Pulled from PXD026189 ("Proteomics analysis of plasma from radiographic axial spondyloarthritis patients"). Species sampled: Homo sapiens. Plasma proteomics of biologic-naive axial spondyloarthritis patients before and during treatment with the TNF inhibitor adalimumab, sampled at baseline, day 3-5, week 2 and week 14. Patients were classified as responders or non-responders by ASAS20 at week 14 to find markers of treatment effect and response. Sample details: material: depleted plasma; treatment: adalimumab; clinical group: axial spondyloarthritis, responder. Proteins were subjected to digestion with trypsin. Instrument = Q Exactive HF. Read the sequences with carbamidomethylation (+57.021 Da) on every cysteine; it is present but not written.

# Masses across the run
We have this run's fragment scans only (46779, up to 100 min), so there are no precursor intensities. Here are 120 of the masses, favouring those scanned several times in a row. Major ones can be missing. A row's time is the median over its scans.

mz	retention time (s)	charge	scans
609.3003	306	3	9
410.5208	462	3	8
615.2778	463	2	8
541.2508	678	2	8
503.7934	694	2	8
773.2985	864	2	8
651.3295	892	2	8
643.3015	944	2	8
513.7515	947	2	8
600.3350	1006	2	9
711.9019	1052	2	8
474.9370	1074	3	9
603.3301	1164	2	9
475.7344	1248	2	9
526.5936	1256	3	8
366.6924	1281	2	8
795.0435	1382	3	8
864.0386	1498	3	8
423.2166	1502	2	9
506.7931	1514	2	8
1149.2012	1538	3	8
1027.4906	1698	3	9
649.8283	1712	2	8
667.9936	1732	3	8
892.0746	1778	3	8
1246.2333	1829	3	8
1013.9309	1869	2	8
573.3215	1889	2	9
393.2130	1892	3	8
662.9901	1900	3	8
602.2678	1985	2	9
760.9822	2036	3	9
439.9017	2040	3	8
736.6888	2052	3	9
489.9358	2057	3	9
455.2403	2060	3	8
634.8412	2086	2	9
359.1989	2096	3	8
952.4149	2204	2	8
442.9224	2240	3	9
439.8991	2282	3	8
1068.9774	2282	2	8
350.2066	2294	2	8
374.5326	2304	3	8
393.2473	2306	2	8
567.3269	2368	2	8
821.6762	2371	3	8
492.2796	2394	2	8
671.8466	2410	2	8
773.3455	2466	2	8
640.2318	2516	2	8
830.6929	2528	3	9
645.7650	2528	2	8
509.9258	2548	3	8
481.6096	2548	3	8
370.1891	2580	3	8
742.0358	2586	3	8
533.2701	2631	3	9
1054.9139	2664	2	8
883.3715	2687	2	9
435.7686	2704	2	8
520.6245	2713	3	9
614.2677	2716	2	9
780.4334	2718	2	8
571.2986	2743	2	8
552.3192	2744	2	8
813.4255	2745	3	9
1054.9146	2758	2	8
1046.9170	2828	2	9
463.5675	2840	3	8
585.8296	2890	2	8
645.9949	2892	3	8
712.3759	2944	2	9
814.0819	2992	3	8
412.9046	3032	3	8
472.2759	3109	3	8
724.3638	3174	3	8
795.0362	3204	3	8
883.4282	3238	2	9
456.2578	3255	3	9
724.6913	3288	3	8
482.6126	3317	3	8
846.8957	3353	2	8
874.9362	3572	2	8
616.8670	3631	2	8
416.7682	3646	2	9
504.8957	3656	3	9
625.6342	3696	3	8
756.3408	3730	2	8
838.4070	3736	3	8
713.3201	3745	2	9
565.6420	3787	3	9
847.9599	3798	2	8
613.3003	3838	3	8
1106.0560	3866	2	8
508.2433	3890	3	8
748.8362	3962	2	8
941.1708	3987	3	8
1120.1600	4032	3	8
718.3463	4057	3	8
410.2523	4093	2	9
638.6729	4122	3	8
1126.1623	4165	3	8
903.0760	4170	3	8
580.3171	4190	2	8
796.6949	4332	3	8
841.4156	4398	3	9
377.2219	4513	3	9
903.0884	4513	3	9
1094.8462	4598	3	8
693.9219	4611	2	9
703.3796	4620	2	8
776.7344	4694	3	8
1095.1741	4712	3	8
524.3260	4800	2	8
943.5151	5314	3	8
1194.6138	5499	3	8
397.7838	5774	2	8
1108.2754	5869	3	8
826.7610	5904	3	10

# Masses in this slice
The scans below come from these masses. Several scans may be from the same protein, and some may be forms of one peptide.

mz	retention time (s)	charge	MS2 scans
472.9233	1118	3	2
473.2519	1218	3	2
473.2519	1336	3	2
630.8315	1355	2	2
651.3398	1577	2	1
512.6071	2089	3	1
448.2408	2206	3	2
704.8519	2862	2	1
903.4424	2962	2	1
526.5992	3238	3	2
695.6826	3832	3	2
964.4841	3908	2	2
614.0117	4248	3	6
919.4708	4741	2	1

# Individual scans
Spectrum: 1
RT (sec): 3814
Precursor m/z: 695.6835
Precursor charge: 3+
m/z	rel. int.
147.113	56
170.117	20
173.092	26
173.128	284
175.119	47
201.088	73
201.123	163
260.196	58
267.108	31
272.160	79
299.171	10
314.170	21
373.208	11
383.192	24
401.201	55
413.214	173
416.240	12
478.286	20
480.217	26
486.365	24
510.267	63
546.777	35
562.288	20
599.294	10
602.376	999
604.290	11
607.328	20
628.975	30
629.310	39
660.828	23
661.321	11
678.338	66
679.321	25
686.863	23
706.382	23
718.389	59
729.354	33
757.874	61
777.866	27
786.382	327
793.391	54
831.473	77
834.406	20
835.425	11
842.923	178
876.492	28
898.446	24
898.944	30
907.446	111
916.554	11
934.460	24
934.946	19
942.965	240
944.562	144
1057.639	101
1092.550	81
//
Marked peaks: int(AE-CO) = 173.092; a2 = 173.128; y1 = 175.119; int(AE) = 201.088; b2 = 201.123; b3 = 272.160; int(LAE) = 314.170; a4 = 373.208; b8++ = 383.192; b4 = 401.201; y3 = 478.286; y8++ = 546.777; y9++ = 604.290; y4 = 607.328; y16+++ = 628.975; y16+++ 13C = 629.310; y10++ = 660.828; y11++ = 729.354; y12++ = 757.874; y13-NH3++ = 777.866; y13++ = 786.382; y14-NH3++ = 834.406; y14++ = 842.923; y15-H2O++ = 898.446; y15-NH3++ = 898.944; y15++ = 907.446; y16-NH3++ = 934.460; y16++ = 942.965; y8 = 1092.550
Best match: SLAELGGHLDQ[Deamidated]QVEEFRR [0.50]; else SLAELGGHLDQQ[Deamidated]VEEFRR [0.45]
From: Apolipoprotein A-IV (APOA4, P06727)

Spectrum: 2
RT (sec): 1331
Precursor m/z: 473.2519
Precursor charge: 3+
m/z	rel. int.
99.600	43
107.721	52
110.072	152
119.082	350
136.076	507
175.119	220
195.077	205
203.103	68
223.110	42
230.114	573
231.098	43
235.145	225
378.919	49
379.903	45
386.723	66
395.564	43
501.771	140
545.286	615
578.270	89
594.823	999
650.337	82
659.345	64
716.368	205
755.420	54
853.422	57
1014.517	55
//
Marked peaks: y1 = 175.119; int(TQ[Deamidated]-CO) = 203.103; b2 = 230.114; int(TQ[Deamidated]) = 231.098; y6++ = 386.723; y8++ = 501.771; y9++ = 545.286; y10++ = 594.823; y11-NH3++ = 650.337; y6-NH3 = 755.420
Best match: TQVSTQ[Deamidated]AEQLRR [0.80]; else TQVSTQAEQ[Deamidated]LRR [0.05]
From: Apolipoprotein A-IV (APOA4, P06727)

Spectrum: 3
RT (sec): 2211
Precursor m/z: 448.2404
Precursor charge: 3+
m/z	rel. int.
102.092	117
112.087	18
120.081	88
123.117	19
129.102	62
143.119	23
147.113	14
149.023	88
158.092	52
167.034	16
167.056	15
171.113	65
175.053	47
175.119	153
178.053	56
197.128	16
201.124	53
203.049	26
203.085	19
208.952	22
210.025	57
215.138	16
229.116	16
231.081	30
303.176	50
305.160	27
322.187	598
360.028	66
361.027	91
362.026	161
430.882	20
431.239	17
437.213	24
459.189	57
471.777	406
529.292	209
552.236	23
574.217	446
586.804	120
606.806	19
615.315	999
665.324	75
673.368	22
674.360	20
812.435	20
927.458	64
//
Marked peaks: Imm-R-NH3 = 112.087; a2 = 143.119; y1-NH3 = 158.092; b2 = 171.113; y1 = 175.119; int(N[Deamidated]L-CO) = 201.124; int(N[Deamidated]L) = 229.116; y2 = 303.176; y3 = 431.239; y7++ = 471.777; y8++ = 529.292; y9++ = 586.804; y10-NH3++ = 606.806; y10++ = 615.315; y5 = 673.368; y6-NH3 = 812.435
Best match: IGDN[Deamidated]LRELQQR [0.99]
From: Apolipoprotein A-IV (APOA4, P06727)

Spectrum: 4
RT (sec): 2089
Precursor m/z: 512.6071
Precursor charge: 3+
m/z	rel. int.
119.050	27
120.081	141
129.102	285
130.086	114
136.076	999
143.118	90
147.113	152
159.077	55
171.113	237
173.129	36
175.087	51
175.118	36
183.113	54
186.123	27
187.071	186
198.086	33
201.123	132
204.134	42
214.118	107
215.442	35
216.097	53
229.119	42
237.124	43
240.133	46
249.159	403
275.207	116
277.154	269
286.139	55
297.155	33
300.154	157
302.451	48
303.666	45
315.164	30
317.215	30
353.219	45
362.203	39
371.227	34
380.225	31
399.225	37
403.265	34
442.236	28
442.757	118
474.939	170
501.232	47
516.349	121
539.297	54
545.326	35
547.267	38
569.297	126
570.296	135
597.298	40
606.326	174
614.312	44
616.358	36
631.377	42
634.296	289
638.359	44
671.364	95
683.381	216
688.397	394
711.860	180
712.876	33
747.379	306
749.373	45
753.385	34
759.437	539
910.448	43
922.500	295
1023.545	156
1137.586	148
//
Marked peaks: y1-H2O = 129.102; y1-NH3 = 130.086; Imm-Y = 136.076; a2 = 143.118; y1 = 147.113; int(GE-CO) = 159.077; b2 = 171.113; int(VN-CO) = 186.123; int(GE) = 187.071; int(NT-H2O) = 198.086; int(EV-CO) = 201.123; int(VN) = 214.118; int(NT) = 216.097; int(EV) = 229.119; y2 = 275.207; int(GEV) = 286.139; int(VNT-H2O) = 297.155; b3 = 300.154; int(VNT) = 315.164; a4 = 371.227; y7++ = 380.225; b4 = 399.225; y3 = 403.265; y4 = 516.349; y10++ = 569.297; b6 = 614.312; y5 = 631.377; y6-NH3 = 671.364; y6 = 688.397; y13++ = 711.860; y7 = 759.437; y8 = 922.500; y9 = 1023.545; y10 = 1137.586
Best match: LGEVNTYAGDLQKK [0.99]
From: Apolipoprotein A-IV (APOA4, P06727)

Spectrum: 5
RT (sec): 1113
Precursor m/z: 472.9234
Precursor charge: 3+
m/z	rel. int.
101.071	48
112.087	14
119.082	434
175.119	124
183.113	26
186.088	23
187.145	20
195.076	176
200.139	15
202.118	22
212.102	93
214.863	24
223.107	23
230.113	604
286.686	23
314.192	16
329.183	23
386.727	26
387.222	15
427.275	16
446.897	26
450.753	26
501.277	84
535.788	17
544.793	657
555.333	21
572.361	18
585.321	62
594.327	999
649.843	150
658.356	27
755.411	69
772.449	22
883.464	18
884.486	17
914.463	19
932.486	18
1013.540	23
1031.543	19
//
Marked peaks: Imm-Q = 101.071; Imm-R-NH3 = 112.087; y1 = 175.119; a2 = 202.118; b2-H2O = 212.102; b2 = 230.113; y4++ = 286.686; y2-NH3 = 314.192; b3 = 329.183; y6++ = 386.727; y3-NH3 = 427.275; y7++ = 450.753; y8++ = 501.277; y9-H2O++ = 535.788; y9++ = 544.793; y4-NH3 = 555.333; y4 = 572.361; y10-H2O++ = 585.321; y10++ = 594.327; y11-NH3++ = 649.843; y11++ = 658.356; y6-NH3 = 755.411; y6 = 772.449; y7-NH3 = 883.464
Best match: TQVSTQAEQLRR [0.99]
From: Apolipoprotein A-IV (APOA4, P06727)

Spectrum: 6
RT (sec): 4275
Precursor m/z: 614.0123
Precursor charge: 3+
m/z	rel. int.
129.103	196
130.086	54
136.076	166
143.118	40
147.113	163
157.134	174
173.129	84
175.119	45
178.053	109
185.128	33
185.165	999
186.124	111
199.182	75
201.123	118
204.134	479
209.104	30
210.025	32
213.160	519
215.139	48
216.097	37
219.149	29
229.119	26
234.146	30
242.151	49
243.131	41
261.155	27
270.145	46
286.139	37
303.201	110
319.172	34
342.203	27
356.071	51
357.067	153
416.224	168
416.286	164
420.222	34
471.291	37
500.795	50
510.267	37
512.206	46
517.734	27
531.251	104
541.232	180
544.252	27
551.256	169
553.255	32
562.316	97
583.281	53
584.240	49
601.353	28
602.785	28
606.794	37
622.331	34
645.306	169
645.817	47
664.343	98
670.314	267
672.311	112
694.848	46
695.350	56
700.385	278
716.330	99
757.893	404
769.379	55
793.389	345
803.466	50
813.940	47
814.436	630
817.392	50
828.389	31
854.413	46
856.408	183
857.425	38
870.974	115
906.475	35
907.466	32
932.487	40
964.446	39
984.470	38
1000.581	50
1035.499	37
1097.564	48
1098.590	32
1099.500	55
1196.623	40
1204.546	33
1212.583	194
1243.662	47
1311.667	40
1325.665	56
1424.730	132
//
Marked peaks: -
Best match: none found

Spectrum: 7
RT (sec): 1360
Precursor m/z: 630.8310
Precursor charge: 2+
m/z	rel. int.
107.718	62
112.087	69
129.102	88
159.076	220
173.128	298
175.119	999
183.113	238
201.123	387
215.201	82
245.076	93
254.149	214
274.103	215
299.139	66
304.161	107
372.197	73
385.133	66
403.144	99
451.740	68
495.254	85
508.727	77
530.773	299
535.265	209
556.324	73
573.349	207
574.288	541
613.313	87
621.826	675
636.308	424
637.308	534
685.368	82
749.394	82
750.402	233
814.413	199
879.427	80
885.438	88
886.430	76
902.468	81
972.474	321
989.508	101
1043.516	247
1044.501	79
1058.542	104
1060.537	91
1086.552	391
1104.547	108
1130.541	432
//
Marked peaks: Imm-R-NH3 = 112.087; int(SA) = 159.076; a2 = 173.128; y1 = 175.119; b2-H2O = 183.113; b2 = 201.123; b3-H2O = 254.149; y2 = 304.161; y7++ = 451.740; y8++ = 495.254; y9++ = 530.773; b10-NH3++ = 535.265; y4-NH3 = 556.324; y4 = 573.349; y10++ = 574.288; prec-H2O++ = 621.826; y5-NH3 = 685.368; y6-NH3 = 814.413; y7-NH3 = 885.438; y7 = 902.468; y8-NH3 = 972.474; y8 = 989.508; y9-NH3 = 1043.516; a10 = 1058.542; y9 = 1060.537; b10 = 1086.552; y10-NH3 = 1130.541
Best match: ISASAEELRQ[Deamidated]R [0.99]
From: Apolipoprotein A-IV (APOA4, P06727)

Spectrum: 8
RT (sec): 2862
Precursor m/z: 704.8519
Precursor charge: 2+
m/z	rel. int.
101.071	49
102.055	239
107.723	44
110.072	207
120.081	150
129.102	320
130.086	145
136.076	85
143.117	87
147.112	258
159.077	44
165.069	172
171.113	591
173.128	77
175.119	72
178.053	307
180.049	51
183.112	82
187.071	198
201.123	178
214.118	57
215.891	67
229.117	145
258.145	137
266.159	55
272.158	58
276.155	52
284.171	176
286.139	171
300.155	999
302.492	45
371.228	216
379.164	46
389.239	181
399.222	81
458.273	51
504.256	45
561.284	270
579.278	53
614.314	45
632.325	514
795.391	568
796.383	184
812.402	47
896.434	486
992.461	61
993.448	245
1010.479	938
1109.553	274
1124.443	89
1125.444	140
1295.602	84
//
Against scan 4, the neutral mass is about 127.11 Da lighter. Shared peaks include scan 4's b2, b3, b4, b6 and y1. Shifted by that mass: that scan's y3 to 276.155 (y2 here), y4 to 389.239 (y3 here), y6 to 561.284 (y5 here), y7 to 632.325 (y6 here), y8 to 795.391 (y7 here).
Marked peaks: Imm-E = 102.055; y1-H2O = 129.102; y1-NH3 = 130.086; Imm-Y = 136.076; a2 = 143.117; y1 = 147.112; int(GE-CO) = 159.077; b2 = 171.113; int(GE) = 187.071; int(EV-CO) = 201.123; int(VN) = 214.118; int(EV) = 229.117; y2-H2O = 258.145; a3 = 272.158; y2 = 276.155; int(GEV) = 286.139; b3 = 300.155; y3-H2O = 371.228; int(NTY) = 379.164; y3 = 389.239; b4 = 399.222; y5 = 561.284; b6 = 614.314; y6 = 632.325; y7 = 795.391; y8 = 896.434; y9-H2O = 992.461; y9-NH3 = 993.448; y9 = 1010.479; y10 = 1109.553; y12 = 1295.602
Best match: LGEVNTYAGDLQ[Deamidated]K [0.99]
From: Apolipoprotein A-IV (APOA4, P06727)

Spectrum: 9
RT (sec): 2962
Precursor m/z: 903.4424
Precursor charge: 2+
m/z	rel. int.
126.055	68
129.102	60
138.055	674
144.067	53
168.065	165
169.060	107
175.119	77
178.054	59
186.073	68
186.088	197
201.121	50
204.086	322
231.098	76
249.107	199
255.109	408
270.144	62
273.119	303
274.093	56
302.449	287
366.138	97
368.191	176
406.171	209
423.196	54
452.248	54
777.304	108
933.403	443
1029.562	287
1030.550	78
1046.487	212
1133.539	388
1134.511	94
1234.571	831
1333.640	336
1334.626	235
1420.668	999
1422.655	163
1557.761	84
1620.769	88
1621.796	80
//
Marked peaks: b2-NH3 = 169.060; b2 = 186.088; int(SI) = 201.121; y2-H2O = 231.098; y2 = 249.107; b3-H2O = 255.109; b3 = 273.119; b4-H2O = 368.191; y7 = 777.304; y8 = 933.403; b10 = 1029.562; y9 = 1046.487; y10 = 1133.539; y11 = 1234.571; y12 = 1333.640; y13 = 1420.668; b15 = 1557.761; y15 = 1620.769
Best match: GQSISVTSIRPCAAETQ[Deamidated] [0.98]
From: Complement component C7 (C7, P10643)

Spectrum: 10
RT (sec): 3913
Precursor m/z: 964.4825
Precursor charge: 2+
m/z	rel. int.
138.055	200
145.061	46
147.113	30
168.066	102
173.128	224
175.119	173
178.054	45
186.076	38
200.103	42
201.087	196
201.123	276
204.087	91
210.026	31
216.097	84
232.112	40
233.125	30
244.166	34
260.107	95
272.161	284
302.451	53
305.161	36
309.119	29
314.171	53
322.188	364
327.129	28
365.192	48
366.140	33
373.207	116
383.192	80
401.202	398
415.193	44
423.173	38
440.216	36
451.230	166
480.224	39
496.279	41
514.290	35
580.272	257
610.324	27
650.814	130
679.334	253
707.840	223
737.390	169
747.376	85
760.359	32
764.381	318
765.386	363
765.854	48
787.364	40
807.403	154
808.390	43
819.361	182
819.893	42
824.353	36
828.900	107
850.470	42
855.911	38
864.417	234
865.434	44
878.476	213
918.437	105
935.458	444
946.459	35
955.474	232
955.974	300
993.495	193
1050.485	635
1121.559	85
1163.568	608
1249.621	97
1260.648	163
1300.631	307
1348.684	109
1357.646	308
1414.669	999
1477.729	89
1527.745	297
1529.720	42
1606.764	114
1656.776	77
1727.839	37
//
Marked peaks: a2 = 173.128; y1 = 175.119; int(AE) = 201.087; b2 = 201.123; a3 = 244.166; b3 = 272.161; y2-NH3 = 305.161; int(LAE) = 314.171; y2 = 322.188; int(LGGH) = 365.192; a4 = 373.207; b8++ = 383.192; b4 = 401.202; y3 = 451.230; b5-H2O = 496.279; b5 = 514.290; y4 = 580.272; b7-H2O = 610.324; y10++ = 650.814; y5 = 679.334; y12++ = 707.840; a8 = 737.390; b8-H2O = 747.376; y13++ = 764.381; b8 = 765.386; y6 = 807.403; y14-H2O++ = 819.893; y14++ = 828.900; y15-NH3++ = 855.911; y15++ = 864.417; b9 = 878.476; y7-NH3 = 918.437; y7 = 935.458; prec-H2O++ = 955.474; prec-NH3++ = 955.974; b10 = 993.495; y8 = 1050.485; b11 = 1121.559; y9 = 1163.568; b12 = 1249.621; y10 = 1300.631; b13 = 1348.684; y11 = 1357.646; y12 = 1414.669; b14 = 1477.729; y13 = 1527.745; b15 = 1606.764; y14 = 1656.776; y15 = 1727.839
Best match: SLAELGGHLDQQVEEFR [0.99]
From: Apolipoprotein A-IV (APOA4, P06727)

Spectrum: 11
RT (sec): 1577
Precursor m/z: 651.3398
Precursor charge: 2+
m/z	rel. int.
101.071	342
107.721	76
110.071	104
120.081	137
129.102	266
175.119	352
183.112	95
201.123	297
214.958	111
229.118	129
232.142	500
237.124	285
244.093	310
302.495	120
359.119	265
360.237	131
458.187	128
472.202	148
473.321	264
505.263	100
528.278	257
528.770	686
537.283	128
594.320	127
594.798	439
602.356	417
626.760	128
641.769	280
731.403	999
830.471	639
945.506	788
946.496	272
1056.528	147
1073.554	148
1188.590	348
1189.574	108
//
Marked peaks: Imm-Q = 101.071; y1 = 175.119; a2 = 201.123; b2 = 229.118; y2 = 232.142; int(DQ) = 244.093; int(DQN[Deamidated]) = 359.119; y3 = 360.237; int(DQN[Deamidated]V) = 458.187; b4 = 472.202; y4 = 473.321; y9-H2O++ = 528.278; y9-NH3++ = 528.770; y9++ = 537.283; y10++ = 594.798; y5 = 602.356; y6 = 731.403; y7 = 830.471; y8 = 945.506; y9-NH3 = 1056.528; y9 = 1073.554; y10 = 1188.590
Best match: IDQN[Deamidated]VEELKGR [0.98]
From: Apolipoprotein A-IV (APOA4, P06727)

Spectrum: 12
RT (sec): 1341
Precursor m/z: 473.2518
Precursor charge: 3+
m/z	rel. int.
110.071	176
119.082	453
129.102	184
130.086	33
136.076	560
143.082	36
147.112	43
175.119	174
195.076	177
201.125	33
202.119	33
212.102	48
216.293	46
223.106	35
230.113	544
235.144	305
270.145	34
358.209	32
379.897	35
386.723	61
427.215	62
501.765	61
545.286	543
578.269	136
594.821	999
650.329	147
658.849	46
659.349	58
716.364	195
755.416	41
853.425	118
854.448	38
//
Against scan 5, this peptide measures about 0.99 Da heavier. Shared peaks include scan 5's b2, y1 and y6++. Moved by the same mass, divided by the ion's charge: scan 5's y8++ to 501.765, y9++ to 545.286, y10++ to 594.821, y11++ to 658.849.
Marked peaks: y1 = 175.119; a2 = 202.119; b2-H2O = 212.102; b2 = 230.113; y6++ = 386.723; y8++ = 501.765; y9++ = 545.286; y10++ = 594.821; y11++ = 658.849; y11++ 13C = 659.349; y6-NH3 = 755.416
Best match: TQVSTQ[Deamidated]AEQLRR [0.95]
From: Apolipoprotein A-IV (APOA4, P06727)

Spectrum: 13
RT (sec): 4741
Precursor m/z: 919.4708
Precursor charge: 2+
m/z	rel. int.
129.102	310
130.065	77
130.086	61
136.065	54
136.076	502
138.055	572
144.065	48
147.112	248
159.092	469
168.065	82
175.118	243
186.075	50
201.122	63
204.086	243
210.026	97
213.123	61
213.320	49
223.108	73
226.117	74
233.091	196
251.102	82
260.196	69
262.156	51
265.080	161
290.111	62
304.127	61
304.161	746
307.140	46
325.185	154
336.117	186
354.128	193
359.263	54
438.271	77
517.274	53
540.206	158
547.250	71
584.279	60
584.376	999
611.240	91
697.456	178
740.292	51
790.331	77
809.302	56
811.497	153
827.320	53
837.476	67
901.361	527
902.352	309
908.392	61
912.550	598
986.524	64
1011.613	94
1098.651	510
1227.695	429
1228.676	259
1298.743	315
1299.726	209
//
Marked peaks: y1-H2O = 129.102; y1-NH3 = 130.086; Imm-Y = 136.076; y1 = 147.112; Imm-W = 159.092; int(VT) = 201.122; a2 = 223.108; int(PQ) = 226.117; b2-H2O = 233.091; b2 = 251.102; y2 = 260.196; int(AW[Dioxidation]) = 290.111; b3-H2O = 304.127; int(NLP) = 325.185; y3 = 359.263; int(LPQV) = 438.271; b4 = 540.206; y5 = 584.376; b5 = 611.240; y6 = 697.456; b6 = 740.292; b7-H2O = 809.302; y7 = 811.497; b7 = 827.320; b8-H2O = 908.392; y8 = 912.550; y9 = 1011.613; y10 = 1098.651; y11 = 1227.695; y12 = 1298.743
Best match: YSAW[Dioxidation]AESVTNLPQVIK [0.30]
From: Complement component C7 (C7, P10643), if the peptide is right

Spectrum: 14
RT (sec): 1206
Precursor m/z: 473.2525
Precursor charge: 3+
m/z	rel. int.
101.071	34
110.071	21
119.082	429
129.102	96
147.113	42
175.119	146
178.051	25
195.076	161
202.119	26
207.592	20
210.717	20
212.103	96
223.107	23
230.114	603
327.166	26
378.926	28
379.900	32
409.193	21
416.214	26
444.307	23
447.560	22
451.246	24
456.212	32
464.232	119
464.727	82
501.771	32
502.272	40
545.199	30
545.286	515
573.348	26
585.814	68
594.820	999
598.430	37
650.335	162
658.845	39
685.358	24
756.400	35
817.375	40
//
The same precursor as scan 12, but 2 min earlier. A modification may sit on another residue here, which would move the fragments between the two sites. The peaks in common include that scan's b2, y1, y8++, y9++, y10++ and y11++.
Marked peaks: Imm-Q = 101.071; y1 = 175.119; a2 = 202.119; b2-H2O = 212.103; b2 = 230.114; b4 = 416.214; y3 = 444.307; y7++ = 451.246; y8++ = 501.771; y8++ 13C = 502.272; y9++ = 545.286; y4 = 573.348; y10-H2O++ = 585.814; y10++ = 594.820; y11-NH3++ = 650.335; y11++ = 658.845; y5-NH3 = 685.358; y6-NH3 = 756.400
Best match: TQVSTQAEQ[Deamidated]LRR [0.98]
From: Apolipoprotein A-IV (APOA4, P06727)

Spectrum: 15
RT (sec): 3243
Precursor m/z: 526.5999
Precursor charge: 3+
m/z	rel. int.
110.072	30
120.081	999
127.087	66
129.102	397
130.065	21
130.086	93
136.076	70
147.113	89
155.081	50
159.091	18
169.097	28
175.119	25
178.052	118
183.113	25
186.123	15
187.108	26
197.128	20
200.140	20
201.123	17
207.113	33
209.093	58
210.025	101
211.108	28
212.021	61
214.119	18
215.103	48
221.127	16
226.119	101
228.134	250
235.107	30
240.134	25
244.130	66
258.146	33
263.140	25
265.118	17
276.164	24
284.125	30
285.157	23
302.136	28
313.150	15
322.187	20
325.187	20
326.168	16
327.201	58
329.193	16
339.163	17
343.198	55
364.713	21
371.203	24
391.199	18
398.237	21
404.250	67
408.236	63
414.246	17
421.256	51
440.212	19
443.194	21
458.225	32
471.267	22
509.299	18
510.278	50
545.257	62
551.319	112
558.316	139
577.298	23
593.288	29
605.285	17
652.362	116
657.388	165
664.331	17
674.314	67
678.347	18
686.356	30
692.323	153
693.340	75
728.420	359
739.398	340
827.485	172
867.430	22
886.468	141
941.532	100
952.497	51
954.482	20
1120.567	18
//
Marked peaks: Imm-F = 120.081; y1-H2O = 129.102; y1-NH3 = 130.086; y1 = 147.113; int(VN[Deamidated]-CO) = 187.108; int(SF-CO) = 207.113; int(VN[Deamidated]) = 215.103; b2-H2O = 226.119; int(SF) = 235.107; b2 = 244.130; y2-H2O = 258.146; y4++ = 276.164; int(VN[Deamidated]S-H2O) = 284.125; int(VN[Deamidated]S) = 302.136; b3-H2O = 325.187; b3-NH3 = 326.168; b3 = 343.198; y3 = 404.250; b4-H2O = 440.212; b4 = 458.225; b5 = 545.257; y4 = 551.319; y5 = 652.362; a6 = 664.331; b6-H2O = 674.314; b6 = 692.323; y6 = 739.398; y7 = 886.468; y9 = 1120.567
Best match: DKVN[Deamidated]SFFSTFKEK [0.99]
From: Apolipoprotein A-IV (APOA4, P06727)

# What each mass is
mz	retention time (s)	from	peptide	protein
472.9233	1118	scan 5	TQVSTQAEQLRR	APOA4
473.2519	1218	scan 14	TQVSTQAEQ[Deamidated]LRR	APOA4
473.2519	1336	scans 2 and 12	TQVSTQ[Deamidated]AEQLRR	APOA4
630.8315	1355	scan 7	ISASAEELRQ[Deamidated]R	APOA4
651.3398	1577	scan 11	IDQN[Deamidated]VEELKGR	APOA4
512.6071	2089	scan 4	LGEVNTYAGDLQKK	APOA4
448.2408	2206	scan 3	IGDN[Deamidated]LRELQQR	APOA4
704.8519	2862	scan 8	LGEVNTYAGDLQ[Deamidated]K	APOA4
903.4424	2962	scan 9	GQSISVTSIRPCAAETQ[Deamidated]	C7
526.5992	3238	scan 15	DKVN[Deamidated]SFFSTFKEK	APOA4
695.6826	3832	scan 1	SLAELGGHLDQ[Deamidated]QVEEFRR (site uncertain)	APOA4
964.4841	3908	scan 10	SLAELGGHLDQQVEEFR	APOA4
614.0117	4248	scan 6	unknown	-
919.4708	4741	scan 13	YSAW[Dioxidation]AESVTNLPQVIK (only a guess)	C7, if the peptide is right

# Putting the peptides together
- Scans 1, 2, 3, 4, 5, 7, 8, 10, 11, 12, 14 and 15: 9 peptides of Apolipoprotein A-IV (APOA4, P06727). These scans cover residues 66-79, 124-134, 144-155, 190-200, 256-266, 288-305 and 349-361 of its 396 residues.